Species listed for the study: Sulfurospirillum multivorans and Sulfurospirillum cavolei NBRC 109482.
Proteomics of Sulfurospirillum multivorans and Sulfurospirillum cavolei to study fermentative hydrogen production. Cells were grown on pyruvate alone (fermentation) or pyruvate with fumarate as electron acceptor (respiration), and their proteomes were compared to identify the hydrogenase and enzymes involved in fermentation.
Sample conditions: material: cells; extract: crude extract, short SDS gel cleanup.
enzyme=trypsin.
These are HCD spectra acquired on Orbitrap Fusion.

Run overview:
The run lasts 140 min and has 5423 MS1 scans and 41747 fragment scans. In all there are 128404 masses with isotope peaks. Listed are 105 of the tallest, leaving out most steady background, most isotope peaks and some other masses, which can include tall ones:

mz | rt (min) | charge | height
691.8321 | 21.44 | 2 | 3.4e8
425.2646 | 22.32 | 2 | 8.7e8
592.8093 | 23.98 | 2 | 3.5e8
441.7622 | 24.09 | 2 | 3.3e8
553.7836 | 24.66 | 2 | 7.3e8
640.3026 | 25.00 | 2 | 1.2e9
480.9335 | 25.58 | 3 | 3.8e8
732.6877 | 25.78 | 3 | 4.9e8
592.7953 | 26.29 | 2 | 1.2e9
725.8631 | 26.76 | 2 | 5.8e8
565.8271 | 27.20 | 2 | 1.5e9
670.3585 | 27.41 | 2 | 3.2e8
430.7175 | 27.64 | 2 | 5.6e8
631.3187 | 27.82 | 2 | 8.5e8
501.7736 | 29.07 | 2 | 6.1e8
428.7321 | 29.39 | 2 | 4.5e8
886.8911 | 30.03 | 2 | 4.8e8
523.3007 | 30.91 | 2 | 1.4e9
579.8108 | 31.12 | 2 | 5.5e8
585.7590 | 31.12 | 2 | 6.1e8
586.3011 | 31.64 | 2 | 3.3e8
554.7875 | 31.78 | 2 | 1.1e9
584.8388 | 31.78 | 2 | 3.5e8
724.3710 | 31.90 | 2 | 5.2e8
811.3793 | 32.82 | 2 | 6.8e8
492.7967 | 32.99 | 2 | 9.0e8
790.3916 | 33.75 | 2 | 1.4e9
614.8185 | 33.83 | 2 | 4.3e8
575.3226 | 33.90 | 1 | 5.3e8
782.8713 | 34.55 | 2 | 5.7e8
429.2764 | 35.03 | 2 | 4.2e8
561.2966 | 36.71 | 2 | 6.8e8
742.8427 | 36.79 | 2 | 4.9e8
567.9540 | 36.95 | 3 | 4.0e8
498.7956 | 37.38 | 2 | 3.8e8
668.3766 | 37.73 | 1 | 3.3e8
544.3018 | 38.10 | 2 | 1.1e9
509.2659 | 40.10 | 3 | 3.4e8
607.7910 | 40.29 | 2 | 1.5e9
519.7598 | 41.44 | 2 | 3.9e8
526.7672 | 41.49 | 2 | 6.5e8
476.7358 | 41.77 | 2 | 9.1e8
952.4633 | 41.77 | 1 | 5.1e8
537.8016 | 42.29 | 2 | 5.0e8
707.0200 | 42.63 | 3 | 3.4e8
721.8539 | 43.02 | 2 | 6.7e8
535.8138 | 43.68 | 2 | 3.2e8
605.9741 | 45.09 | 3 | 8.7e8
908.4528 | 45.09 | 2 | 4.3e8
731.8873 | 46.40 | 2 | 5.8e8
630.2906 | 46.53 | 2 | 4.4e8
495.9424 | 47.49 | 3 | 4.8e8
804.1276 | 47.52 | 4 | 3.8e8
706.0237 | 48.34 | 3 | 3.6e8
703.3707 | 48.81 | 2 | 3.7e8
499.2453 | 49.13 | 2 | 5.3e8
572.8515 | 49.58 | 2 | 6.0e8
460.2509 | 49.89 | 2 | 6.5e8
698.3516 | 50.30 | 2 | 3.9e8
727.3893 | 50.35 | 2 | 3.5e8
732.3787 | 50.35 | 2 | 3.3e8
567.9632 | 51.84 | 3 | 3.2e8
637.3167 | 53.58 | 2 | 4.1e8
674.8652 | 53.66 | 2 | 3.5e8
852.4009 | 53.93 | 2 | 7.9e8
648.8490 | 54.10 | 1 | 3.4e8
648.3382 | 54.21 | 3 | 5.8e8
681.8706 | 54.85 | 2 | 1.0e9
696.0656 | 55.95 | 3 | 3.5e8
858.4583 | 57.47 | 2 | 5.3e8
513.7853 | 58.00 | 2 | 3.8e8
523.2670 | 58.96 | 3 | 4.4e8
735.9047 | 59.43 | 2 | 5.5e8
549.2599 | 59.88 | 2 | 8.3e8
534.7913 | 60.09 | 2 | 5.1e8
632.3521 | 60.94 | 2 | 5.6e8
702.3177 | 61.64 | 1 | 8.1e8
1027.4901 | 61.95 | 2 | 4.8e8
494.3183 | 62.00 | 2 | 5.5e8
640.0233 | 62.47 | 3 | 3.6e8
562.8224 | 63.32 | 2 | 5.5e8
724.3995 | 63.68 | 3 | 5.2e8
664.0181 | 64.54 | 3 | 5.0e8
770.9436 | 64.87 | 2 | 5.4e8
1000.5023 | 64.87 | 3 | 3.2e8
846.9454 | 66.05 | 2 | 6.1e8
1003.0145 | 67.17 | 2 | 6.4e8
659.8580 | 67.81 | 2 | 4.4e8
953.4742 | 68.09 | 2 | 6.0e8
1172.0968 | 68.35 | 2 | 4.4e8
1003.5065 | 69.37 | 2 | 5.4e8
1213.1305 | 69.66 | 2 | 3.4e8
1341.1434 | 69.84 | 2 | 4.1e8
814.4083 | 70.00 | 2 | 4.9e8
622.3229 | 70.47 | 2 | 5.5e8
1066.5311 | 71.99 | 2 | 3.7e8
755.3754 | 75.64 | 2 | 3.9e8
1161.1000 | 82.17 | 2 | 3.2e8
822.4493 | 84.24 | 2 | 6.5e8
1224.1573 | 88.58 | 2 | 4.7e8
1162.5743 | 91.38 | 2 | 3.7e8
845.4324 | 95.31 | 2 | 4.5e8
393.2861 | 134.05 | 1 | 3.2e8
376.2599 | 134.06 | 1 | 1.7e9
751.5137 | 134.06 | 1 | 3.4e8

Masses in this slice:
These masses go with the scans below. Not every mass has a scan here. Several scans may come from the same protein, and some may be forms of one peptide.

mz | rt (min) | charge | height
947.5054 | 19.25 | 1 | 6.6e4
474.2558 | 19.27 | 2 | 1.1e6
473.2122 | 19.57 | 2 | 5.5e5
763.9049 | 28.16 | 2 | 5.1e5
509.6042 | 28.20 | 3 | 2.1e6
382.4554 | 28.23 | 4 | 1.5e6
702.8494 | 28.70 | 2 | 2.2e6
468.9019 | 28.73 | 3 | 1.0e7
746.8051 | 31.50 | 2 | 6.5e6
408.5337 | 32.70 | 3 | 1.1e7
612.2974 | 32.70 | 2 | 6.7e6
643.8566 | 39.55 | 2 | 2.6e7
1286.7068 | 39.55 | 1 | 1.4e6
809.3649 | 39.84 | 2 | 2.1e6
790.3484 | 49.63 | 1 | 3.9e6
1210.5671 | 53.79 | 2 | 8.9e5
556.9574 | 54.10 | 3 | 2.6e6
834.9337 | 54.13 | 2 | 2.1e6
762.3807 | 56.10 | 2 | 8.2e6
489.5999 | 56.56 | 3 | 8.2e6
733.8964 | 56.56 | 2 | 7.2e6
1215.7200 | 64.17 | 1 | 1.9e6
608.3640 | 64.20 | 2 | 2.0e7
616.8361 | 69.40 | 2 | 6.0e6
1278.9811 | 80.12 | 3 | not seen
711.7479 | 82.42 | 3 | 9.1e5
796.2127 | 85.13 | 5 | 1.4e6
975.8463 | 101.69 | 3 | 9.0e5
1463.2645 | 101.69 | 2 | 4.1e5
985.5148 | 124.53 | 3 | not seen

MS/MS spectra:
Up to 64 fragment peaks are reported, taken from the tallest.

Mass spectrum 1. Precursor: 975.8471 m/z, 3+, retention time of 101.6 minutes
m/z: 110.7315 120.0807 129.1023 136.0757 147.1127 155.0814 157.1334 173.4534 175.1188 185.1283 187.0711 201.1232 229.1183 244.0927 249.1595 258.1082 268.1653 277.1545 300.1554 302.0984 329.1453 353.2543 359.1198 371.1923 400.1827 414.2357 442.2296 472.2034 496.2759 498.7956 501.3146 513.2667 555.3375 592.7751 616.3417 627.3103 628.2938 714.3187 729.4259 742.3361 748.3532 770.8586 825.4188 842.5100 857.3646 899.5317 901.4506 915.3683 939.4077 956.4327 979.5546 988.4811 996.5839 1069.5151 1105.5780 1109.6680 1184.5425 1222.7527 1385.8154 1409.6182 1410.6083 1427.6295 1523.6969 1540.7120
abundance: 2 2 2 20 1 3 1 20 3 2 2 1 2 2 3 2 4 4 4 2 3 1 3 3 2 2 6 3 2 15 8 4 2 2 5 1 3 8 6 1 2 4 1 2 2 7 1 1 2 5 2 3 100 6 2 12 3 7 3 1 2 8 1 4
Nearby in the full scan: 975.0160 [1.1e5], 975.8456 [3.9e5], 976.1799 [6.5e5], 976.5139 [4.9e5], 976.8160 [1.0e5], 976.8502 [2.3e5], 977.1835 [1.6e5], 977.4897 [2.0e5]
Hits:
- ALDAAANDDVIDADGLYLLPGLIDLNVR: 99%
Annotation: 136.0757 [imm(Y)] | 155.0814 [internal PG] | 157.1334 [a2] | 175.1188 [y1] | 185.1283 [b2] | 187.0711 [internal DA] | 201.1232 [internal LD-CO] | 229.1183 [internal LD] | 244.0927 [internal ADG] | 249.1595 [internal LY-CO] | 258.1082 [internal DAA] | 268.1653 [internal LPG] | 277.1545 [internal LY] | 300.1554 [b3] | 302.0984 [internal DAD] | 329.1453 [internal DAAA] | 359.1198 [internal DADG] | 371.1923 [b4] | 414.2357 [a5] | 442.2296 [b5] | 496.2759 [internal PGLID] | 498.7956 [y9(2+)] | 501.3146 [y4] | 513.2667 [b6] | 555.3375 [y10(2+)] | 616.3417 [y5] | 627.3103 [b7] | 729.4259 [y6] | 742.3361 [b8] | 842.5100 [y7] | 857.3646 [b9] | 899.5317 [y8] | 939.4077 [b10-NH3] | 956.4327 [b10] | 979.5546 [y9-NH3] | 996.5839 [y9] | 1069.5151 [b11] | 1109.6680 [y10] | 1184.5425 [b12] | 1222.7527 [y11] | 1385.8154 [y12] | 1409.6182 [b15-H2O] | 1410.6083 [b15-NH3] | 1427.6295 [b15] | 1523.6969 [b16-NH3] | 1540.7120 [b16]

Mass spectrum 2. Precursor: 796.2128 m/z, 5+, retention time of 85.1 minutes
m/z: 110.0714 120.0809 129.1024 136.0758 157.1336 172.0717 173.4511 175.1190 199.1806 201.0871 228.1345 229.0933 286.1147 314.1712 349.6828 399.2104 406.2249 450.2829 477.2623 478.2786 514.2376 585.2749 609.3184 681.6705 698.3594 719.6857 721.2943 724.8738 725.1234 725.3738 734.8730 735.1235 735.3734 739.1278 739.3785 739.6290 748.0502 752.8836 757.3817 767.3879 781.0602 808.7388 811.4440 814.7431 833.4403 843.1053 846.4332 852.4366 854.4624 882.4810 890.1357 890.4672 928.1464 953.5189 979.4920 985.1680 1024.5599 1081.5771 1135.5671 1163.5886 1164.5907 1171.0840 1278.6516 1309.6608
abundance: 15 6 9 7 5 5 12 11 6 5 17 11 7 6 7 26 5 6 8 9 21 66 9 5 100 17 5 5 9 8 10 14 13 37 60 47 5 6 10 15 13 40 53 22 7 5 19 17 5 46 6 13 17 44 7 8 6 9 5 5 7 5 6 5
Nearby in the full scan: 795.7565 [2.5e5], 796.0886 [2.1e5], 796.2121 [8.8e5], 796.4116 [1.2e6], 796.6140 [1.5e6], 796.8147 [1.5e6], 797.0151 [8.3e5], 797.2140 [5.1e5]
Hits:
- INLHMSAPLADEKEDQLHNIATLLNNGAAAILADSHR: 99%
Annotation: 110.0714 [imm(H)] | 172.0717 [internal NG] | 175.1190 [y1] | 228.1345 [b2] | 229.0933 [internal NN] | 286.1147 [internal NNG] | 349.6828 [y6(2+)] | 399.2104 [y3] | 406.2249 [y7(2+)] | 450.2829 [a4] | 477.2623 [y9(2+)] | 478.2786 [b4] | 514.2376 [y4] | 585.2749 [y5] | 609.3184 [b5] | 681.6705 [b18(3+)] | 698.3594 [y6] | 719.6857 [b19(3+)] | 757.3817 [b20(3+)] | 767.3879 [b7] | 781.0602 [b21(3+)] | 811.4440 [y7] | 814.7431 [b22(3+)] | 846.4332 [b8-H2O] | 852.4366 [b23(3+)] | 854.4624 [y17(2+)] | 882.4810 [y8] | 890.1357 [b24(3+)] | 890.4672 [b24(3+) 13C] | 928.1464 [b25(3+)] | 953.5189 [y9] | 985.1680 [b27(3+)] | 1024.5599 [y10] | 1081.5771 [y11] | 1135.5671 [b20(2+)] | 1163.5886 [b11] | 1164.5907 [b11 13C] | 1171.0840 [b21(2+)] | 1309.6608 [y13]

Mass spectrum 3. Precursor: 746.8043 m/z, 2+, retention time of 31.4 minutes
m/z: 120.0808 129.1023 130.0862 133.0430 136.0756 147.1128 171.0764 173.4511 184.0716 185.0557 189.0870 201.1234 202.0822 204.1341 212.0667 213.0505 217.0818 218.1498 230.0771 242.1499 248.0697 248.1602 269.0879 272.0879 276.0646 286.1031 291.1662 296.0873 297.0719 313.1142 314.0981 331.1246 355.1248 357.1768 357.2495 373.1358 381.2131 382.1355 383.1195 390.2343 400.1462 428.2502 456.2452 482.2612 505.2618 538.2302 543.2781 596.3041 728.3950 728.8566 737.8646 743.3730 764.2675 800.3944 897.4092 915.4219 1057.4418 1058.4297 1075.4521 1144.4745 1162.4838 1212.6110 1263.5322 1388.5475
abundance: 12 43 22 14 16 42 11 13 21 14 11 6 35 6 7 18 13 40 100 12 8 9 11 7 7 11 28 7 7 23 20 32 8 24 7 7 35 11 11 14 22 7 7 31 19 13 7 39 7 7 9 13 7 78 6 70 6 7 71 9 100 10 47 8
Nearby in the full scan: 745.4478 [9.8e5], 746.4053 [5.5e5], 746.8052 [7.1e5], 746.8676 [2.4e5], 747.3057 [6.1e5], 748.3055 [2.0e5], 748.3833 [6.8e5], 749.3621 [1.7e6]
Hits:
- NDTSC(cam)DGFNTYAK: 99%
Annotation: 120.0808 [imm(F)] | 129.1023 [y1-H2O] | 130.0862 [y1-NH3] | 133.0430 [imm(C(cam))] | 136.0756 [imm(Y)] | 147.1128 [y1] | 171.0764 [internal TS-H2O] | 189.0870 [internal TS] | 201.1234 [y2-NH3] | 202.0822 [a2] | 212.0667 [b2-H2O] | 213.0505 [b2-NH3] | 217.0818 [internal DT] | 218.1498 [y2] | 230.0771 [b2] | 248.0697 [internal SC(cam)] | 276.0646 [internal C(cam)D] | 313.1142 [b3-H2O] | 314.0981 [b3-NH3] | 331.1246 [b3] | 381.2131 [y3] | 400.1462 [b4-H2O] | 482.2612 [y4] | 538.2302 [y9(2+)] | 596.3041 [y5] | 743.3730 [y6] | 800.3944 [y7] | 897.4092 [y8-H2O] | 915.4219 [y8] | 1057.4418 [y9-H2O] | 1058.4297 [y9-NH3] | 1075.4521 [y9] | 1144.4745 [y10-H2O] | 1162.4838 [y10] | 1263.5322 [y11]

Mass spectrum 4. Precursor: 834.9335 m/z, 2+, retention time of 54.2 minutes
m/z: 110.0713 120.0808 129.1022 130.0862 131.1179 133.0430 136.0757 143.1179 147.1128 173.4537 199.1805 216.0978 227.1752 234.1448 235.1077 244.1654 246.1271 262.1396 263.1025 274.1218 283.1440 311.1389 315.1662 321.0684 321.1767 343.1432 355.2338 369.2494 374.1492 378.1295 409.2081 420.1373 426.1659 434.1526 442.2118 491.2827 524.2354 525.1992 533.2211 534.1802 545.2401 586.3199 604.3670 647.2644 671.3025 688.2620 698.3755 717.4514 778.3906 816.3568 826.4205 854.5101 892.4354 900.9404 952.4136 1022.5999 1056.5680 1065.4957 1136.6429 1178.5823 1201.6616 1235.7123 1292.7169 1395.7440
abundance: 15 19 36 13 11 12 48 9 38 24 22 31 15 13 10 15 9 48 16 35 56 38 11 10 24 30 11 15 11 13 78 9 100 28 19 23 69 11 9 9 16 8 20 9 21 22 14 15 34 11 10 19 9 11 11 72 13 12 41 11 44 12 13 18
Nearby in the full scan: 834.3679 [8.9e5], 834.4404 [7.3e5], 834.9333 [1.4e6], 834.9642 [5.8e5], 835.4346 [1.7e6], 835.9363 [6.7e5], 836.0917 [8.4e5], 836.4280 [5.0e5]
Hits:
- IC(cam)C(cam)VNPAHILGLSSK: 99%
Annotation: 110.0713 [imm(H)] | 129.1022 [y1-H2O] | 130.0862 [y1-NH3] | 133.0430 [imm(C(cam))] | 147.1128 [y1] | 234.1448 [y2] | 246.1271 [a2] | 274.1218 [b2] | 321.1767 [y3] | 374.1492 [internal C(cam)VN] | 420.1373 [internal C(cam)C(cam)V] | 434.1526 [b3] | 491.2827 [y5] | 533.2211 [b4] | 534.1802 [internal C(cam)C(cam)VN] | 604.3670 [y6] | 647.2644 [b5] | 698.3755 [y13(2+)] | 717.4514 [y7] | 778.3906 [y14(2+)] | 826.4205 [parent-NH3(2+)] | 854.5101 [y8] | 952.4136 [b8] | 1022.5999 [y10] | 1065.4957 [b9] | 1136.6429 [y11] | 1178.5823 [b10] | 1235.7123 [y12] | 1395.7440 [y13]

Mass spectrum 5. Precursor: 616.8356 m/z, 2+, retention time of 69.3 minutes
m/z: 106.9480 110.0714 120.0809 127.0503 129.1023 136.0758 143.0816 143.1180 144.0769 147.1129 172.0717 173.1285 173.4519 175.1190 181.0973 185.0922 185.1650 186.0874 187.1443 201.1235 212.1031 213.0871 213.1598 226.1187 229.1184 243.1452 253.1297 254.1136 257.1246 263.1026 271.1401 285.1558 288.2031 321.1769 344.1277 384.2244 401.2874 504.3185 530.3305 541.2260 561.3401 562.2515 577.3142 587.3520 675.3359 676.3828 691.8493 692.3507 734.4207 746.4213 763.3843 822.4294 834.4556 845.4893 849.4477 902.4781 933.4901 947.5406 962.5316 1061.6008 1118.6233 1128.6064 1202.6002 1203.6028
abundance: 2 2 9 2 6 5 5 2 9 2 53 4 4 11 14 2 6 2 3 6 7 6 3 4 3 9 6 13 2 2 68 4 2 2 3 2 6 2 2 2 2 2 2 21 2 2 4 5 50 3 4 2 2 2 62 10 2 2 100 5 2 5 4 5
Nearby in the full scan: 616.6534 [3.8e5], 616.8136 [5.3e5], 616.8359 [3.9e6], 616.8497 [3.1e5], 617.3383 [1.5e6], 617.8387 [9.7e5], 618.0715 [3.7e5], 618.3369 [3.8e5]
Hits:
- NGVIDFGELIR: 99%
Annotation: 120.0809 [imm(F)] | 144.0769 [a2] | 172.0717 [b2] | 175.1190 [y1] | 185.1650 [internal VI-CO] | 201.1235 [internal ID-CO] | 213.1598 [internal VI] | 229.1184 [internal ID] | 243.1452 [a3] | 253.1297 [b3-H2O] | 254.1136 [b3-NH3] | 263.1026 [internal DF] | 271.1401 [b3] | 288.2031 [y2] | 384.2244 [b4] | 401.2874 [y3] | 530.3305 [y4] | 587.3520 [y5] | 734.4207 [y6] | 849.4477 [y7] | 962.5316 [y8] | 1061.6008 [y9] | 1118.6233 [y10]
Probable co-eluting peptide: NGLLAQMPLFK (2+), giving 147.1129 [y1] | 285.1558 [b3] | 504.3185 [y4] | 834.4556 [y7] | 947.5406 [y8]

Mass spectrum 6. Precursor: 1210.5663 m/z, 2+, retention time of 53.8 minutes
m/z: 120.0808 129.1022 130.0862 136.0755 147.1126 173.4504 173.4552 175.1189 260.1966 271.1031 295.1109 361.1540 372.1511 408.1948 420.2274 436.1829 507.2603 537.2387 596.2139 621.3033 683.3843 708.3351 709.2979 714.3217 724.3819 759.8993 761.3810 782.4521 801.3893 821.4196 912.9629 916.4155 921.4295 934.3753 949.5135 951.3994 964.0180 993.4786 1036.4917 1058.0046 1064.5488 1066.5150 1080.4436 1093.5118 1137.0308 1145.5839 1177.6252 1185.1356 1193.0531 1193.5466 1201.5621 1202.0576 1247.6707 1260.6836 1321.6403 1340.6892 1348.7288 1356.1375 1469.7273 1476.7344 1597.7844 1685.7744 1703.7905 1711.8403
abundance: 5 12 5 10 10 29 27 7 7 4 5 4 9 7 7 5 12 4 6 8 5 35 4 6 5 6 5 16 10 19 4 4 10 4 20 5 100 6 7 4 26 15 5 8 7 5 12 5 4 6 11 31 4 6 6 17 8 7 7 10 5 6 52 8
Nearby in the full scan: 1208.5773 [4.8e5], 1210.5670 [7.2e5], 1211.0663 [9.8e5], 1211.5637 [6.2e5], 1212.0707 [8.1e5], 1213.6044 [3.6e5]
Hits:
- FSNSC(cam)LNQEYIDKLSNSC(cam)LK: 99%
Annotation: 120.0808 [imm(F)] | 129.1022 [y1-H2O] | 130.0862 [y1-NH3] | 136.0755 [imm(Y)] | 147.1126 [y1] | 260.1966 [y2] | 361.1540 [internal SC(cam)L] | 372.1511 [internal NQE] | 420.2274 [y3] | 436.1829 [b4] | 507.2603 [y4] | 596.2139 [b5] | 621.3033 [y5] | 708.3351 [y6] | 709.2979 [b6] | 821.4196 [y7] | 912.9629 [y15(2+)] | 934.3753 [b8-NH3] | 949.5135 [y8] | 951.3994 [b8] | 1036.4917 [y17(2+)] | 1064.5488 [y9] | 1080.4436 [b9] | 1093.5118 [y18(2+)] | 1137.0308 [y19(2+)] | 1177.6252 [y10] | 1201.5621 [parent-H2O(2+)] | 1202.0576 [parent-NH3(2+)] | 1340.6892 [y11] | 1469.7273 [y12] | 1597.7844 [y13] | 1711.8403 [y14]

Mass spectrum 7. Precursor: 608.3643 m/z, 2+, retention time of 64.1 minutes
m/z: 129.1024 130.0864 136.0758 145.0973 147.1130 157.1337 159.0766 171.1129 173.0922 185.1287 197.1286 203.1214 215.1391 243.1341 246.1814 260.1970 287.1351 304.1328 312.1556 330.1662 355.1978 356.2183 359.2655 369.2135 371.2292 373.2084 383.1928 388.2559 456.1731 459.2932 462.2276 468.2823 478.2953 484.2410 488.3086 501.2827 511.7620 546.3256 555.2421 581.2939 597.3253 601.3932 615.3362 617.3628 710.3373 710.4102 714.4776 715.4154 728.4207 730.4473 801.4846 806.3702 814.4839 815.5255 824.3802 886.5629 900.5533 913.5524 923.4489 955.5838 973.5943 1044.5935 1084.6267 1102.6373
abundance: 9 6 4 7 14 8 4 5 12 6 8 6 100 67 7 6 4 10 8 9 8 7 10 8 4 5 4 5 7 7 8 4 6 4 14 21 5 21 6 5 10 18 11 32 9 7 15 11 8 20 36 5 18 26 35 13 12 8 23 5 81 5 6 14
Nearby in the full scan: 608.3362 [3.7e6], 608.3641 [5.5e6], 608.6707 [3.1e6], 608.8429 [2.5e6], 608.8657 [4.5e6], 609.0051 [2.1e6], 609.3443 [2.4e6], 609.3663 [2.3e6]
Hits:
- LESATLLELVK: 99%
Annotation: 129.1024 [y1-H2O] | 130.0864 [y1-NH3] | 145.0973 [internal AT-CO] | 147.1130 [y1] | 159.0766 [internal SA] | 173.0922 [internal AT] | 215.1391 [a2] | 243.1341 [b2] | 246.1814 [y2] | 312.1556 [b3-H2O] | 330.1662 [b3] | 356.2183 [internal LLE] | 359.2655 [y3] | 373.2084 [internal SATL] | 383.1928 [b4-H2O] | 478.2953 [y9-H2O(2+)] | 484.2410 [b5-H2O] | 488.3086 [y4] | 597.3253 [b6-H2O] | 601.3932 [y5] | 615.3362 [b6] | 710.4102 [b7-H2O] | 714.4776 [y6] | 728.4207 [b7] | 815.5255 [y7] | 886.5629 [y8] | 955.5838 [y9-H2O] | 973.5943 [y9] | 1084.6267 [y10-H2O] | 1102.6373 [y10]
Probable co-eluting peptide: TPVAPDENVVALASAQLK (3+), giving 260.1970 [y2] | 369.2135 [b4] | 388.2559 [y3] | 459.2932 [y4] | 546.3256 [y5] | 581.2939 [b6] | 617.3628 [y6] | 710.3373 [b7] | 730.4473 [y7] | 801.4846 [y8] | 824.3802 [b8] | 900.5533 [y9] | 923.4489 [b9]

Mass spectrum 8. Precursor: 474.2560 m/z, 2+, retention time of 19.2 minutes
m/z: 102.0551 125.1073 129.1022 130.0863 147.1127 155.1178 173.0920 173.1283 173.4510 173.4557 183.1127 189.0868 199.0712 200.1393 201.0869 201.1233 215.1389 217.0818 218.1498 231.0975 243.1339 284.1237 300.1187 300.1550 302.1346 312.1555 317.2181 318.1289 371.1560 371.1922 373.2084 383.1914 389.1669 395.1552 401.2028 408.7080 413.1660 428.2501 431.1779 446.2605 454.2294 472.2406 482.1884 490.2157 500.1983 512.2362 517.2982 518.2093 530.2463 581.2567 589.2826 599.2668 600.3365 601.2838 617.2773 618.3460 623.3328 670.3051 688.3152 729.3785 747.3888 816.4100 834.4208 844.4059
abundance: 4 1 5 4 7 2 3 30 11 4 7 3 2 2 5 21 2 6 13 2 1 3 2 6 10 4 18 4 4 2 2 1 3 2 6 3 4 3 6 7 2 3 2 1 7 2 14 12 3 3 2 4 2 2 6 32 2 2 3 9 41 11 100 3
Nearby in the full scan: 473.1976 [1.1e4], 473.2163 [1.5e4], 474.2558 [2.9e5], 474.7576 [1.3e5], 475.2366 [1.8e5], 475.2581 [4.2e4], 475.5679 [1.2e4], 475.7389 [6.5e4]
Hits:
- ISETAEVAK: 99%
Annotation: 102.0551 [imm(E)] | 129.1022 [y1-H2O] | 130.0863 [y1-NH3] | 147.1127 [y1] | 173.0920 [internal TA] | 173.1283 [a2] | 183.1127 [b2-H2O] | 189.0868 [internal SE-CO] | 199.0712 [internal SE-H2O] | 200.1393 [y2-H2O] | 201.0869 [internal AE] | 201.1233 [b2] | 217.0818 [internal SE] | 218.1498 [y2] | 231.0975 [internal ET] | 284.1237 [internal ETA-H2O] | 300.1187 [internal SET-H2O] | 300.1550 [internal AEV] | 302.1346 [internal ETA] | 312.1555 [b3-H2O] | 317.2181 [y3] | 318.1289 [internal SET] | 371.1922 [internal AEVA] | 389.1669 [internal SETA] | 401.2028 [internal TAEV] | 408.7080 [y8-H2O(2+)] | 428.2501 [y4-H2O] | 431.1779 [internal ETAE] | 446.2605 [y4] | 517.2982 [y5] | 600.3365 [y6-H2O] | 618.3460 [y6] | 729.3785 [y7-H2O] | 747.3888 [y7] | 816.4100 [y8-H2O] | 834.4208 [y8]

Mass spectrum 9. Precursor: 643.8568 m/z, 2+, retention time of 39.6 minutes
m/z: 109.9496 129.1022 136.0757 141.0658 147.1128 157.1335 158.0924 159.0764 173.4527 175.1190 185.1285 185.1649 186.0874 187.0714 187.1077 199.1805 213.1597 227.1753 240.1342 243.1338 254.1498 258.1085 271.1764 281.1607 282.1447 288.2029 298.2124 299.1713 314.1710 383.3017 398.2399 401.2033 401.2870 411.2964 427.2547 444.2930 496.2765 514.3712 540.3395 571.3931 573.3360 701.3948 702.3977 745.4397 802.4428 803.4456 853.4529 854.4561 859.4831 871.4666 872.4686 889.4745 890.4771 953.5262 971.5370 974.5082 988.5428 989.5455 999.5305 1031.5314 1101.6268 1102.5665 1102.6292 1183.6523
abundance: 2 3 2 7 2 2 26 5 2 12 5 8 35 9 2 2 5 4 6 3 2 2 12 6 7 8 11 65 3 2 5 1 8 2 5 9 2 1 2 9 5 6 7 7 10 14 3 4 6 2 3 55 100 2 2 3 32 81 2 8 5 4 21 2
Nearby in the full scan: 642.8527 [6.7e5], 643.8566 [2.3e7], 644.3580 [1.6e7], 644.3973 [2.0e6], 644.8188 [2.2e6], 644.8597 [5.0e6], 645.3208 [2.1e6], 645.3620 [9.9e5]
Hits:
- NALVSTQEGVLR: 99%
Annotation: 157.1335 [internal AL-CO] | 158.0924 [a2] | 159.0764 [internal EG-CO] | 175.1190 [y1] | 185.1285 [internal AL] | 185.1649 [internal LV-CO] | 186.0874 [b2] | 187.0714 [internal EG] | 187.1077 [internal VS] | 213.1597 [internal LV] | 258.1085 [internal QE] | 271.1764 [a3] | 281.1607 [b3-H2O] | 282.1447 [b3-NH3] | 288.2029 [y2] | 299.1713 [b3] | 398.2399 [b4] | 444.2930 [y4] | 573.3360 [y5] | 701.3948 [y6] | 802.4428 [y7] | 871.4666 [y8-H2O] | 889.4745 [y8] | 988.5428 [y9] | 1101.6268 [y10]

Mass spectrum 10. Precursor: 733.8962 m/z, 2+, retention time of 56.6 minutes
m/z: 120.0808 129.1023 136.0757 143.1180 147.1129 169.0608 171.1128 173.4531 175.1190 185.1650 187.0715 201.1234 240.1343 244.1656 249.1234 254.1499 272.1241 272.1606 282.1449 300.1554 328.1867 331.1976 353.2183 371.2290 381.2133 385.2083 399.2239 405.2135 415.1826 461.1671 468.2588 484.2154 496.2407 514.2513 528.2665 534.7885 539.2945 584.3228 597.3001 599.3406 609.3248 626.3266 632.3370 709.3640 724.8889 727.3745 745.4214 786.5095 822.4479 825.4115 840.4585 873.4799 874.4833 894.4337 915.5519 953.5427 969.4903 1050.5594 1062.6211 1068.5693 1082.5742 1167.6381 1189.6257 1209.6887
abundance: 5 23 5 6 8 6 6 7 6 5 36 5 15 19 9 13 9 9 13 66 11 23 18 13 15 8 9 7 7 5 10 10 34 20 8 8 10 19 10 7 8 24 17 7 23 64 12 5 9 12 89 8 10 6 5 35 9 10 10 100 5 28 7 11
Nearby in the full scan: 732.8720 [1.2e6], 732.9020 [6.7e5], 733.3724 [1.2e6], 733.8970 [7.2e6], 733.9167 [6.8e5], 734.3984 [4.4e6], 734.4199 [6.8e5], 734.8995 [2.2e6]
Hits:
- EGLVDILTSAHSPK: 99%
Annotation: 129.1023 [y1-H2O] | 143.1180 [internal GL-CO] | 147.1129 [y1] | 169.0608 [b2-H2O] | 171.1128 [internal GL] | 187.0715 [b2] | 244.1656 [y2] | 272.1606 [a3] | 282.1449 [b3-H2O] | 300.1554 [b3] | 328.1867 [internal LVD] | 331.1976 [y3] | 371.2290 [a4] | 381.2133 [b4-H2O] | 385.2083 [internal GLVD] | 399.2239 [b4] | 468.2588 [y4] | 496.2407 [b5-H2O] | 514.2513 [b5] | 534.7885 [y10(2+)] | 539.2945 [y5] | 584.3228 [y11(2+)] | 609.3248 [b6-H2O] | 626.3266 [y6] | 709.3640 [y7-H2O] | 724.8889 [parent-H2O(2+)] | 727.3745 [y7] | 822.4479 [y8-H2O] | 840.4585 [y8] | 953.5427 [y9] | 1050.5594 [y10-H2O] | 1068.5693 [y10] | 1167.6381 [y11]

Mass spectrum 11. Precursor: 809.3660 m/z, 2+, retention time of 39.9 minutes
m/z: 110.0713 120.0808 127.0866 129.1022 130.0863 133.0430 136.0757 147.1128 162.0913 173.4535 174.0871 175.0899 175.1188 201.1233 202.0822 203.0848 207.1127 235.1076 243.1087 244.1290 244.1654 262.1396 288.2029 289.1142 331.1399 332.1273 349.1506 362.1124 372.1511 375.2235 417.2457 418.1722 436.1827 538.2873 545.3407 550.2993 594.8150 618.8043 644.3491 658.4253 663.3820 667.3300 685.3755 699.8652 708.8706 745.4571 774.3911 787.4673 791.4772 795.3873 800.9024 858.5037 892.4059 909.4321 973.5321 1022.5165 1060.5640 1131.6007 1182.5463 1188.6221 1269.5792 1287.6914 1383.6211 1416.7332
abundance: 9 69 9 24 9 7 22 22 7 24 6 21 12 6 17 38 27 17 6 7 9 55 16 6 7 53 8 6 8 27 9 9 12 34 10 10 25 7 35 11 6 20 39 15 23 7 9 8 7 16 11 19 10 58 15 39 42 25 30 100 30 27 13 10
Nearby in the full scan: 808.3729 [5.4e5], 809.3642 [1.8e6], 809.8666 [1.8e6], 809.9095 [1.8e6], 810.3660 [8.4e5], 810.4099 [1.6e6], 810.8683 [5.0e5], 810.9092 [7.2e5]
Against scan 6, this peptide measures about 802.40 Da lighter. The peaks in common include scan 6's b4 and y1. Moved by the same mass: scan 6's y10 to 375.2235 (y3 here), y11 to 538.2873 (y4 here), y12 to 667.3300 (y5 here), y13 to 795.3873 (y6 here), y14 to 909.4321 (y7 here).
Hits:
- FSNSC(cam)LNQEYIDK: 99%
Annotation: 120.0808 [imm(F)] | 129.1022 [y1-H2O] | 130.0863 [y1-NH3] | 133.0430 [imm(C(cam))] | 136.0757 [imm(Y)] | 147.1128 [y1] | 174.0871 [internal SN-CO] | 202.0822 [internal SN] | 207.1127 [a2] | 235.1076 [b2] | 243.1087 [internal NQ] | 244.1290 [y2-H2O] | 262.1396 [y2] | 289.1142 [internal SNS] | 331.1399 [b3-H2O] | 332.1273 [b3-NH3] | 349.1506 [b3] | 362.1124 [internal NSC(cam)] | 372.1511 [internal NQE] | 375.2235 [y3] | 418.1722 [b4-H2O] | 436.1827 [b4] | 538.2873 [y4] | 667.3300 [y5] | 795.3873 [y6] | 892.4059 [y7-NH3] | 909.4321 [y7] | 1022.5165 [y8] | 1182.5463 [y9] | 1269.5792 [y10] | 1383.6211 [y11]
Probable co-eluting peptide: AMEVGASDAELKEIR (2+), giving 175.1188 [y1] | 203.0848 [b2] | 288.2029 [y2] | 417.2457 [y3] | 545.3407 [y4] | 658.4253 [y5] | 787.4673 [y6] | 858.5037 [y7] | 973.5321 [y8] | 1060.5640 [y9] | 1131.6007 [y10] | 1188.6221 [y11] | 1287.6914 [y12] | 1416.7332 [y13]

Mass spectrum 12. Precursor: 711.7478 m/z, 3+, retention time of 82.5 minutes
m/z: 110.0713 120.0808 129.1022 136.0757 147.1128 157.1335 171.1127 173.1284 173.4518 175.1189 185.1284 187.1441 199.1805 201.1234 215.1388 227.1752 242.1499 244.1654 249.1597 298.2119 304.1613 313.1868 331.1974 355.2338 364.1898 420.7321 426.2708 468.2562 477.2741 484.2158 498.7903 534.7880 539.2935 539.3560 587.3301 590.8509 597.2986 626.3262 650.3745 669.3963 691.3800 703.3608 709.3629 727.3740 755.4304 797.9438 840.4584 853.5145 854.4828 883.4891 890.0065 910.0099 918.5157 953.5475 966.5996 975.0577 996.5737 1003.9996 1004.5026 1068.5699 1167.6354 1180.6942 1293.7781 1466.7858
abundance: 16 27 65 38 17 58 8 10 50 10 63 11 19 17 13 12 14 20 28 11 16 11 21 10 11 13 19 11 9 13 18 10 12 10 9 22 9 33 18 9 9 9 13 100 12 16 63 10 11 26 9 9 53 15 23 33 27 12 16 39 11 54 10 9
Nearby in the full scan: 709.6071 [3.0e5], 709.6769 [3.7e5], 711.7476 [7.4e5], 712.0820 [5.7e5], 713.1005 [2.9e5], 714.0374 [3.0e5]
Against scan 10, the neutral mass is about 666.44 Da heavier. Recurring here: that scan's y5, y6, y7, y8, y9, y10, y10(2+) and y11. Moved by the same mass: scan 10's b2 to 853.5145 (b9 here), b3 to 966.5996 (b10 here), b5 to 1180.6942 (b12 here).
Hits:
- ALIGALKEGLVDILTSAHSPK: 99%
Annotation: 110.0713 [imm(H)] | 129.1022 [y1-H2O] | 147.1128 [y1] | 157.1335 [a2] | 171.1127 [internal IG] | 185.1284 [b2] | 187.1441 [internal LT-CO] | 199.1805 [internal LI-CO] | 215.1388 [internal LT] | 227.1752 [internal LI] | 242.1499 [internal IGA] | 244.1654 [y2] | 298.2119 [b3] | 313.1868 [y3-H2O] | 331.1974 [y3] | 355.2338 [b4] | 364.1898 [y7(2+)] | 420.7321 [y8(2+)] | 426.2708 [b5] | 468.2562 [y4] | 477.2741 [y9(2+)] | 534.7880 [y10(2+)] | 539.2935 [y5] | 539.3560 [b6] | 590.8509 [b12(2+)] | 626.3262 [y6] | 650.3745 [y19(3+)] | 709.3629 [y7-H2O] | 727.3740 [y7] | 797.9438 [y15(2+)] | 840.4584 [y8] | 853.5145 [b9] | 854.4828 [y16(2+)] | 890.0065 [y17(2+)] | 910.0099 [y18-NH3(2+)] | 918.5157 [y18(2+)] | 953.5475 [y9] | 966.5996 [b10] | 975.0577 [y19(2+)] | 1068.5699 [y10] | 1167.6354 [y11] | 1180.6942 [b12] | 1293.7781 [b13] | 1466.7858 [y14]

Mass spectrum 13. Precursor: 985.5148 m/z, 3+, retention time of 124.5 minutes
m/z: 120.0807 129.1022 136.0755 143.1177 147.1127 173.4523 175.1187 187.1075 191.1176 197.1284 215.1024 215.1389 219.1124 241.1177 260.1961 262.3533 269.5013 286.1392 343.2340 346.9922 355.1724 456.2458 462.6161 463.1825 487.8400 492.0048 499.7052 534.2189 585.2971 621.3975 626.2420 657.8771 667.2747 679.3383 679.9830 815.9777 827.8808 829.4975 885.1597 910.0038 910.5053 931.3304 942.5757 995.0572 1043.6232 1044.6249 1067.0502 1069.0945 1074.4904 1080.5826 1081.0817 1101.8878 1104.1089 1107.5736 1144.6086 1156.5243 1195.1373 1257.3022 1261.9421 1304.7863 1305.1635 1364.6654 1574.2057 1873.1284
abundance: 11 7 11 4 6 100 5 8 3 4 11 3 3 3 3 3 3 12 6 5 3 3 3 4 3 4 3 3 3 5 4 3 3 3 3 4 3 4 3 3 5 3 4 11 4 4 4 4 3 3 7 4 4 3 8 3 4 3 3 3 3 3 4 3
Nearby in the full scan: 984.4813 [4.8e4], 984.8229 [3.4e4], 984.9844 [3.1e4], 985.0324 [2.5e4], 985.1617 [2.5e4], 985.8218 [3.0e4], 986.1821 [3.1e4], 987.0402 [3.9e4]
Hits:
- DVAFEDAAFGIGSIEEFLTLAHTFLIK: 90%
Annotation: 120.0807 [imm(F)] | 129.1022 [y1-H2O] | 147.1127 [y1] | 187.1075 [a2] | 215.1024 [b2] | 260.1961 [y2] | 286.1392 [b3] | 463.1825 [internal AFED] | 621.3975 [y5] | 829.4975 [y7] | 910.0038 [y16(2+)] | 910.5053 [y16(2+) 13C] | 942.5757 [y8] | 995.0572 [y18(2+)] | 1043.6232 [y9] | 1044.6249 [y9 13C] | 1104.1089 [y20(2+)]

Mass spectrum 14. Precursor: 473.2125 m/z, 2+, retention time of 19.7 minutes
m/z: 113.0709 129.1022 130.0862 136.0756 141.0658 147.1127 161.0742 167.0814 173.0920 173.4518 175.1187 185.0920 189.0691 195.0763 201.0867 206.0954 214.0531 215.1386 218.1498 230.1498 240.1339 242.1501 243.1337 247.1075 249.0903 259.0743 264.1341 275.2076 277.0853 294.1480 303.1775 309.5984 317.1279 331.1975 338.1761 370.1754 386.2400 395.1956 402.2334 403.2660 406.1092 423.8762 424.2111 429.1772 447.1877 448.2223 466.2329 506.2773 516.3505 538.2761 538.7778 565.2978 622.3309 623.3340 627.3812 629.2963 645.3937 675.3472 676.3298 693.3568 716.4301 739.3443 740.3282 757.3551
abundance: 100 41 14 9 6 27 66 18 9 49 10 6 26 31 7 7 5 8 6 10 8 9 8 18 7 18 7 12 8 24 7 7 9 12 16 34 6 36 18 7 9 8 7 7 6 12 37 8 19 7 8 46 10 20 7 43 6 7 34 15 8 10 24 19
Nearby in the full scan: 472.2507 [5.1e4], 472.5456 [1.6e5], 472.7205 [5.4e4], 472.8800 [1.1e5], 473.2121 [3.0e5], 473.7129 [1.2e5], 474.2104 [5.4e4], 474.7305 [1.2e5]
Hits:
- GMQYATM(ox)K: 99%
Annotation: 129.1022 [y1-H2O] | 130.0862 [y1-NH3] | 136.0756 [imm(Y)] | 147.1127 [y1] | 161.0742 [a2] | 189.0691 [b2] | 230.1498 [y2-CH4SO] | 294.1480 [y2] | 317.1279 [b3] | 331.1975 [y3-CH4SO] | 370.1754 [y6-H2O(2+)] | 395.1956 [y3] | 402.2334 [y4-CH4SO] | 448.2223 [y4-H2O] | 466.2329 [y4] | 565.2978 [y5-CH4SO] | 629.2963 [y5] | 693.3568 [y6-CH4SO] | 739.3443 [y6-H2O] | 740.3282 [y6-NH3] | 757.3551 [y6]

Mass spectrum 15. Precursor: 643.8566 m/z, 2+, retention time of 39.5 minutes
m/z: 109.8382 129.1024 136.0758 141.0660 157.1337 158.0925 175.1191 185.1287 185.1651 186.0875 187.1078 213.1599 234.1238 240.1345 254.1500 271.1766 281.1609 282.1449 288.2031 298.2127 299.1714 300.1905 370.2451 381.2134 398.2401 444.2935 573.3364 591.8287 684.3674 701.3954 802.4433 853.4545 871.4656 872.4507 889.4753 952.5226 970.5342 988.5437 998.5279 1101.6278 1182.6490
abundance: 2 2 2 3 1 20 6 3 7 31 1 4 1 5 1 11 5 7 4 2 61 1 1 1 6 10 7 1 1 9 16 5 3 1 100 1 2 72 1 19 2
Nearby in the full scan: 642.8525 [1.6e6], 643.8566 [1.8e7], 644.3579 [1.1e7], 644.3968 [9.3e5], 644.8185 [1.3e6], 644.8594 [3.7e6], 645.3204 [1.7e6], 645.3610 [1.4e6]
The same precursor as scan 9 and at about the same time. Shared peaks include scan 9's y2, y4, y5, y6, y7, y8, y9 and y10.
Hits:
- NALVSTQEGVLR: 99%
Annotation: 157.1337 [internal AL-CO] | 158.0925 [a2] | 175.1191 [y1] | 185.1287 [internal AL] | 185.1651 [internal LV-CO] | 186.0875 [b2] | 187.1078 [internal VS] | 213.1599 [internal LV] | 271.1766 [a3] | 281.1609 [b3-H2O] | 282.1449 [b3-NH3] | 288.2031 [y2] | 299.1714 [b3] | 300.1905 [internal LVS] | 370.2451 [y3-NH3] | 381.2134 [b4-NH3] | 398.2401 [b4] | 444.2935 [y4] | 573.3364 [y5] | 684.3674 [y6-NH3] | 701.3954 [y6] | 802.4433 [y7] | 871.4656 [y8-H2O] | 872.4507 [y8-NH3] | 889.4753 [y8] | 970.5342 [y9-H2O] | 988.5437 [y9] | 1101.6278 [y10]

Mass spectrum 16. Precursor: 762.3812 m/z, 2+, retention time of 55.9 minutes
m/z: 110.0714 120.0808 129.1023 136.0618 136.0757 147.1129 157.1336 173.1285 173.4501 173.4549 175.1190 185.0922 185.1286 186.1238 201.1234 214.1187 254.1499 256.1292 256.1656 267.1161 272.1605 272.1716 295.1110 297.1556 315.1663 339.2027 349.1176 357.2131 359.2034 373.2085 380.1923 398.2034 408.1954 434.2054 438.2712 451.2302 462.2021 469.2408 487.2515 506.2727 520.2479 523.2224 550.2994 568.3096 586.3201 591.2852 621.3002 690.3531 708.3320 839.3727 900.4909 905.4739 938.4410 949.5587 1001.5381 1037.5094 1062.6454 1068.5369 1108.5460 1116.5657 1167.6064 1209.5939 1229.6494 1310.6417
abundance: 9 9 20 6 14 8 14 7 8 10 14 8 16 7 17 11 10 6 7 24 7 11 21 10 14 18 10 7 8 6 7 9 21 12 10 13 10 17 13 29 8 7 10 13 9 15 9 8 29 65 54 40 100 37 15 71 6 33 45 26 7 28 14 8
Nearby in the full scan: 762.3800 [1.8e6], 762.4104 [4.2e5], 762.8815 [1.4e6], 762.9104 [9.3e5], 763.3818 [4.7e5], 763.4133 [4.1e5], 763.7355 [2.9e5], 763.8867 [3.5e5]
Hits:
- GGVTTAVVMSDFSPR: 99%
Annotation: 120.0808 [imm(F)] | 173.1285 [internal VT-CO] | 175.1190 [y1] | 185.0922 [internal SP] | 186.1238 [a3] | 201.1234 [internal VT] | 214.1187 [b3] | 254.1499 [internal TAV-H2O] | 272.1605 [internal TAV] | 272.1716 [y2] | 297.1556 [b4-H2O] | 315.1663 [b4] | 359.2034 [y3] | 373.2085 [internal VTTA] | 398.2034 [b5-H2O] | 469.2408 [b6-H2O] | 487.2515 [b6] | 506.2727 [y4] | 568.3096 [b7-H2O] | 586.3201 [b7] | 621.3002 [y5] | 708.3320 [y6] | 839.3727 [y7] | 938.4410 [y8] | 1037.5094 [y9] | 1108.5460 [y10] | 1209.5939 [y11] | 1310.6417 [y12]

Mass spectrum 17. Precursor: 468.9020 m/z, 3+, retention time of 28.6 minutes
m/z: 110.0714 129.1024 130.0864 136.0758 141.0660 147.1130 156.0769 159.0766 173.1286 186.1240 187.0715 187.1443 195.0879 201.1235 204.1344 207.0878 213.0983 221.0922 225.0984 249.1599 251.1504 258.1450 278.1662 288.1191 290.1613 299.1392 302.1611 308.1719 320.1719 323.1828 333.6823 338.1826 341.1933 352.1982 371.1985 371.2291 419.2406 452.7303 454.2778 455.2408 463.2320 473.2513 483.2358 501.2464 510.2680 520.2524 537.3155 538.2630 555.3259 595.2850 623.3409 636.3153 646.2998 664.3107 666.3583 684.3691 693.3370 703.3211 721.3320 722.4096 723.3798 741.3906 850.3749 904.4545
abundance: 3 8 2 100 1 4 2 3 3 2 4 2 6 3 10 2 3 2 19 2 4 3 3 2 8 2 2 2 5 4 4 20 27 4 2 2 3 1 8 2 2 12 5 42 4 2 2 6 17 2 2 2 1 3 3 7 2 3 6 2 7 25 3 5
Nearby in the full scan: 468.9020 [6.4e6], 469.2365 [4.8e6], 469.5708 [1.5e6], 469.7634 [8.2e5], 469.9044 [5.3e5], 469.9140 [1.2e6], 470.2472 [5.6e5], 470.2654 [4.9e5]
Hits:
- HSLYYGETLHGK: 99%
Annotation: 110.0714 [imm(H)] | 129.1024 [y1-H2O] | 130.0864 [y1-NH3] | 136.0758 [imm(Y)] | 147.1130 [y1] | 159.0766 [internal GE-CO] | 173.1286 [internal SL-CO] | 186.1240 [y2-H2O] | 187.0715 [internal GE] | 195.0879 [internal HG] | 201.1235 [internal SL] | 204.1344 [y2] | 207.0878 [b2-H2O] | 221.0922 [internal YG] | 225.0984 [b2] | 251.1504 [internal LH] | 278.1662 [y5(2+)] | 288.1191 [internal GET] | 308.1719 [internal LHG] | 320.1719 [b3-H2O] | 323.1828 [y3-H2O] | 333.6823 [y6-H2O(2+)] | 338.1826 [b3] | 341.1933 [y3] | 352.1982 [internal TLH] | 371.1985 [y7(2+)] | 452.7303 [y8(2+)] | 454.2778 [y4] | 473.2513 [a4] | 483.2358 [b4-H2O] | 501.2464 [b4] | 537.3155 [y5-H2O] | 555.3259 [y5] | 636.3153 [a5] | 646.2998 [b5-H2O] | 664.3107 [b5] | 666.3583 [y6-H2O] | 684.3691 [y6] | 693.3370 [a6] | 703.3211 [b6-H2O] | 721.3320 [b6] | 723.3798 [y7-H2O] | 741.3906 [y7] | 850.3749 [b7] | 904.4545 [y8]

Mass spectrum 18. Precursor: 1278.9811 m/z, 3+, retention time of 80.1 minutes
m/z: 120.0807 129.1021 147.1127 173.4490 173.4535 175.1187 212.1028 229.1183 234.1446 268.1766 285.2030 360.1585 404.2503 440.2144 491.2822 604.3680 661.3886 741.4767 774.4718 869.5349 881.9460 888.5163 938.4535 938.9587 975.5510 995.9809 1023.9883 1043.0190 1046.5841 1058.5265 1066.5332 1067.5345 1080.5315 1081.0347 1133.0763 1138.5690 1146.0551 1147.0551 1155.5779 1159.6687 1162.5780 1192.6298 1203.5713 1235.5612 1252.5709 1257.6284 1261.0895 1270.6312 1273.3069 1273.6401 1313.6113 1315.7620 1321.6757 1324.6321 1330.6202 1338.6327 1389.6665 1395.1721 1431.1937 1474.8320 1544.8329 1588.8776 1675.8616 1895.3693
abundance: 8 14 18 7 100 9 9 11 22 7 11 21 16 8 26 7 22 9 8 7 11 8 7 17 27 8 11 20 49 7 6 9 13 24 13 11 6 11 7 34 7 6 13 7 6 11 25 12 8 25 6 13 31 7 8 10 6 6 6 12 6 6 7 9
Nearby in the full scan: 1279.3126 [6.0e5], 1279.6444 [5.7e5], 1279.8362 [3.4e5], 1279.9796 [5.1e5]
Hits:
- KRPLFVQC(cam)YEPNLDDNGLMNDGVIASNLGLSGISK: 99%
Annotation: 120.0807 [imm(F)] | 129.1021 [y1-H2O] | 147.1127 [y1] | 212.1028 [internal PN] | 229.1183 [internal LD] | 234.1446 [y2] | 268.1766 [b2-NH3] | 285.2030 [b2] | 404.2503 [y4] | 440.2144 [internal PNLD] | 491.2822 [y5] | 604.3680 [y6] | 661.3886 [y7] | 741.4767 [b6] | 774.4718 [y8] | 869.5349 [b7] | 888.5163 [y9] | 938.4535 [b15(2+)] | 975.5510 [y10] | 1023.9883 [b17(2+)] | 1046.5841 [y11] | 1080.5315 [b18(2+)] | 1081.0347 [b18(2+) 13C] | 1146.0551 [b19(2+)] | 1159.6687 [y12] | 1192.6298 [b9] | 1257.6284 [y25(2+)] | 1273.3069 [parent-NH3(3+)] | 1273.6401 [parent-NH3(3+) 13C] | 1315.7620 [y14] | 1321.6757 [b10] | 1338.6327 [b23(2+)] | 1395.1721 [b24(2+)] | 1544.8329 [y16] | 1675.8616 [y17]

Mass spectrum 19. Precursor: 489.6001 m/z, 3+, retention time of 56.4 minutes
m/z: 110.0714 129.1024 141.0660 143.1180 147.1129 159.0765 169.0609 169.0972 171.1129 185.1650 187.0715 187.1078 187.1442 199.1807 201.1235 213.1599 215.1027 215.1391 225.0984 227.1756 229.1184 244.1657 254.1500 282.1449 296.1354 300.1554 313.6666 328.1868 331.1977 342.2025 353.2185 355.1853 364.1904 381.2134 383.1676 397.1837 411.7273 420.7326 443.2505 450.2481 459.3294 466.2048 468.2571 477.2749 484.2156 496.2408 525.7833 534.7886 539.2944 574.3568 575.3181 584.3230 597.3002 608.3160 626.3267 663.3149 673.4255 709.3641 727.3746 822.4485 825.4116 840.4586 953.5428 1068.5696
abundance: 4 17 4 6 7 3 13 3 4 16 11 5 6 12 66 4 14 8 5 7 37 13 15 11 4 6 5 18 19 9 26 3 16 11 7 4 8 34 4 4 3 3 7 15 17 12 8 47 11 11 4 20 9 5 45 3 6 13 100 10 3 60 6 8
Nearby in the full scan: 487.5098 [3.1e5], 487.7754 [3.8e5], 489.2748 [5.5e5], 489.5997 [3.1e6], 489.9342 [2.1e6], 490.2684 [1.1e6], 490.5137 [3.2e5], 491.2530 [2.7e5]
Same neutral mass as scan 10, at another charge and at about the same time. Shared peaks include that scan's y5, y6, y7, y8, y9, y10, y10(2+) and y11(2+).
Hits:
- EGLVDILTSAHSPK: 99%
Annotation: 110.0714 [imm(H)] | 129.1024 [y1-H2O] | 143.1180 [internal GL-CO] | 147.1129 [y1] | 159.0765 [a2] | 169.0609 [b2-H2O] | 171.1129 [internal GL] | 185.1650 [internal LV-CO] | 187.0715 [b2] | 187.1078 [internal VD-CO] | 187.1442 [internal LT-CO] | 199.1807 [internal IL-CO] | 201.1235 [internal DI-CO] | 213.1599 [internal LV] | 215.1027 [internal VD] | 215.1391 [internal LT] | 225.0984 [internal HS] | 227.1756 [internal IL] | 229.1184 [internal DI] | 244.1657 [y2] | 282.1449 [b3-H2O] | 296.1354 [internal SAH] | 300.1554 [b3] | 313.6666 [y6(2+)] | 328.1868 [internal LVD] | 331.1977 [y3] | 342.2025 [internal DIL] | 355.1853 [y7-H2O(2+)] | 364.1904 [y7(2+)] | 381.2134 [b4-H2O] | 383.1676 [internal SAHS] | 397.1837 [internal TSAH] | 411.7273 [y8-H2O(2+)] | 420.7326 [y8(2+)] | 443.2505 [internal DILT] | 450.2481 [y4-H2O] | 468.2571 [y4] | 477.2749 [y9(2+)] | 496.2408 [b5-H2O] | 525.7833 [y10-H2O(2+)] | 534.7886 [y10(2+)] | 539.2944 [y5] | 575.3181 [y11-H2O(2+)] | 584.3230 [y11(2+)] | 608.3160 [y6-H2O] | 626.3267 [y6] | 709.3641 [y7-H2O] | 727.3746 [y7] | 822.4485 [y8-H2O] | 840.4586 [y8] | 953.5428 [y9] | 1068.5696 [y10]

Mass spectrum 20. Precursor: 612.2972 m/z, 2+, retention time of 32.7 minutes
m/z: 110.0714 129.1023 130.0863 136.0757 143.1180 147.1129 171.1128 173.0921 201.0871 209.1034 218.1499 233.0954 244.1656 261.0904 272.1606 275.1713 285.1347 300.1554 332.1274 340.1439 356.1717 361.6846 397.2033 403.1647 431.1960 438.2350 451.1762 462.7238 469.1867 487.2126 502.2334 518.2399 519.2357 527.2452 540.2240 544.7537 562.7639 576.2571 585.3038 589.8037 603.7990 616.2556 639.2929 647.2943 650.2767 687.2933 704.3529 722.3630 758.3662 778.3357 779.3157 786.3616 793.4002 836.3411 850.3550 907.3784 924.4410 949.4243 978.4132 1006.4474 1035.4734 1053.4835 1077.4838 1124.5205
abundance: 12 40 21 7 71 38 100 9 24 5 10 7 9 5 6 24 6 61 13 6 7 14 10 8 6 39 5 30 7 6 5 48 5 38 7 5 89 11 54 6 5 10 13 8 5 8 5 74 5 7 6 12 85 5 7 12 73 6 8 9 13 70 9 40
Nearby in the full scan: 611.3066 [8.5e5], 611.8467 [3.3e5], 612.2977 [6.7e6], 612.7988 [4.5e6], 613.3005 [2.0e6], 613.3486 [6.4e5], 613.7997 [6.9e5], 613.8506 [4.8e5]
Hits:
- VAEMAHFYGAK: 99%
Annotation: 110.0714 [imm(H)] | 129.1023 [y1-H2O] | 130.0863 [y1-NH3] | 136.0757 [imm(Y)] | 143.1180 [a2] | 147.1129 [y1] | 171.1128 [b2] | 173.0921 [internal AE-CO] | 201.0871 [internal AE] | 209.1034 [internal AH] | 218.1499 [y2] | 233.0954 [internal EM-CO] | 261.0904 [internal EM] | 272.1606 [a3] | 275.1713 [y3] | 285.1347 [internal HF] | 300.1554 [b3] | 332.1274 [internal AEM] | 340.1439 [internal MAH] | 356.1717 [internal AHF] | 361.6846 [y6(2+)] | 397.2033 [y7(2+)] | 403.1647 [internal AEMA] | 431.1960 [b4] | 438.2350 [y4] | 462.7238 [y8(2+)] | 469.1867 [internal EMAH] | 487.2126 [internal MAHF] | 502.2334 [b5] | 518.2399 [y9-H2O(2+)] | 519.2357 [internal AHFY] | 527.2452 [y9(2+)] | 562.7639 [y10(2+)] | 585.3038 [y5] | 639.2929 [b6] | 722.3630 [y6] | 758.3662 [a7] | 786.3616 [b7] | 793.4002 [y7] | 924.4410 [y8] | 949.4243 [b8] | 1006.4474 [b9] | 1035.4734 [y9-H2O] | 1053.4835 [y9] | 1077.4838 [b10] | 1124.5205 [y10]

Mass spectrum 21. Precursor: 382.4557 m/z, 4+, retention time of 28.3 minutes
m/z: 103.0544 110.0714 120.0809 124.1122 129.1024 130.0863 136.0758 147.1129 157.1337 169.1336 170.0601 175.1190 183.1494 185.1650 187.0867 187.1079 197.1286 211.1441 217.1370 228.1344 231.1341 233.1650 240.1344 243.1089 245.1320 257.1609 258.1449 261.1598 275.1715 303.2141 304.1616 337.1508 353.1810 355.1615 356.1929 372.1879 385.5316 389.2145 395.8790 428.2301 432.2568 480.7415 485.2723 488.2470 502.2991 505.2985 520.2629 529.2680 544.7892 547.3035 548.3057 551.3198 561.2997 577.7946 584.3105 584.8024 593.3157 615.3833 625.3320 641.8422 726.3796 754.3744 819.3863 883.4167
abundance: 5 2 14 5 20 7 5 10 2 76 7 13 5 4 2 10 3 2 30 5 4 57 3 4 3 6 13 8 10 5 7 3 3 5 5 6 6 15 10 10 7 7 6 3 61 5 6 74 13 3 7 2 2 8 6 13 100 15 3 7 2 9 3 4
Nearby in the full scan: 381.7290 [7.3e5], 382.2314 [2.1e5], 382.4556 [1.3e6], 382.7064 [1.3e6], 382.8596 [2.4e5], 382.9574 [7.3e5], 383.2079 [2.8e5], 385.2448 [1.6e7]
Hits:
- LMPPLREEEERK: 99%
Annotation: 129.1024 [y1-H2O] | 130.0863 [y1-NH3] | 147.1129 [y1] | 217.1370 [a2] | 245.1320 [b2] | 303.2141 [y2] | 395.8790 [y9(3+)] | 428.2301 [y10(3+)] | 432.2568 [y3] | 488.2470 [y7(2+)] | 544.7892 [y8(2+)] | 561.2997 [y4] | 584.3105 [y9-H2O(2+)] | 584.8024 [y9-NH3(2+)] | 593.3157 [y9(2+)] | 625.3320 [internal PLREE] | 641.8422 [y10(2+)] | 754.3744 [internal PLREEE] | 819.3863 [y6]

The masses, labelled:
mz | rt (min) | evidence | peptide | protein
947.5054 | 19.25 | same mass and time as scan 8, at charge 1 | ISETAEVAK | Dihydroorotase (A0AA86AMT9)
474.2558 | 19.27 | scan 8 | ISETAEVAK | Dihydroorotase (A0AA86AMT9)
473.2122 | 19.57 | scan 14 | GMQYATM(ox)K | Dihydroorotase (A0AA86AMT9)
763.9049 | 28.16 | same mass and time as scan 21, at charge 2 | LMPPLREEEERK | Dihydroorotase (A0AA86AMT9)
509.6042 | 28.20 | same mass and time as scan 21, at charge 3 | LMPPLREEEERK | Dihydroorotase (A0AA86AMT9)
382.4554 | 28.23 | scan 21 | LMPPLREEEERK | Dihydroorotase (A0AA86AMT9)
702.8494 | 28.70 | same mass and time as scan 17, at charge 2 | HSLYYGETLHGK | Dihydroorotase (A0AA86AMT9)
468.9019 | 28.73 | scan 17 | HSLYYGETLHGK | Dihydroorotase (A0AA86AMT9)
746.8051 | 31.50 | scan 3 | NDTSC(cam)DGFNTYAK | Dihydroorotase (A0AA86AMT9)
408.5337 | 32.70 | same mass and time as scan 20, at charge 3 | VAEMAHFYGAK | Dihydroorotase (A0AA86AMT9)
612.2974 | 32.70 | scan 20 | VAEMAHFYGAK | Dihydroorotase (A0AA86AMT9)
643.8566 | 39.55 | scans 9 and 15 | NALVSTQEGVLR | Dihydroorotase (A0AA86AMT9)
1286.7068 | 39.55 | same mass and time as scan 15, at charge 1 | NALVSTQEGVLR | Dihydroorotase (A0AA86AMT9)
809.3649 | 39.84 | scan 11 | FSNSC(cam)LNQEYIDK | Dihydroorotase (A0AA86AMT9)
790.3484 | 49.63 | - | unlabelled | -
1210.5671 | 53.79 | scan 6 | FSNSC(cam)LNQEYIDKLSNSC(cam)LK | Dihydroorotase (A0AA86AMT9)
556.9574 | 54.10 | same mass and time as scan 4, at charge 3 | IC(cam)C(cam)VNPAHILGLSSK | Dihydroorotase (A0AA86AMT9)
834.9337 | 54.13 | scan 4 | IC(cam)C(cam)VNPAHILGLSSK | Dihydroorotase (A0AA86AMT9)
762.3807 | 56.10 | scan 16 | GGVTTAVVMSDFSPR | Dihydroorotase (A0AA86AMT9)
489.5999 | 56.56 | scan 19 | EGLVDILTSAHSPK | Dihydroorotase (A0AA86AMT9)
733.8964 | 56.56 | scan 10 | EGLVDILTSAHSPK | Dihydroorotase (A0AA86AMT9)
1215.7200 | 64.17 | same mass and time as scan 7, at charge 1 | LESATLLELVK | Dihydroorotase (A0AA86AMT9)
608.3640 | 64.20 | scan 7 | LESATLLELVK | Dihydroorotase (A0AA86AMT9)
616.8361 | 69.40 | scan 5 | NGVIDFGELIR | Dihydroorotase (A0AA86AMT9)
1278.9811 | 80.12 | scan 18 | KRPLFVQC(cam)YEPNLDDNGLMNDGVIASNLGLSGISK | Dihydroorotase (A0AA86AMT9)
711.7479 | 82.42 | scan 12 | ALIGALKEGLVDILTSAHSPK | Dihydroorotase (A0AA86AMT9)
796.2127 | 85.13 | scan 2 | INLHMSAPLADEKEDQLHNIATLLNNGAAAILADSHR | Dihydroorotase (A0AA86AMT9)
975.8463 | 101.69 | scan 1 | ALDAAANDDVIDADGLYLLPGLIDLNVR | Dihydroorotase (A0AA86AMT9)
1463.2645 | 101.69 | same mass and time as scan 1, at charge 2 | ALDAAANDDVIDADGLYLLPGLIDLNVR | Dihydroorotase (A0AA86AMT9)
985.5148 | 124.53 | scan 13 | DVAFEDAAFGIGSIEEFLTLAHTFLIK | Dihydroorotase (A0AA86AMT9)

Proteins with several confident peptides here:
- Scans 1, 2, 3, 4, 5, 6, 7, 8, 9, 10, 11, 12, 13, 14, 15, 16, 17, 18, 19, 20 and 21: 19 peptides of Dihydroorotase (SMUL_1401, A0AA86AMT9). These scans cover residues 5-16, 32-105, 113-149, 157-219, 256-301, 307-359 and 385-396 of its 409 residues.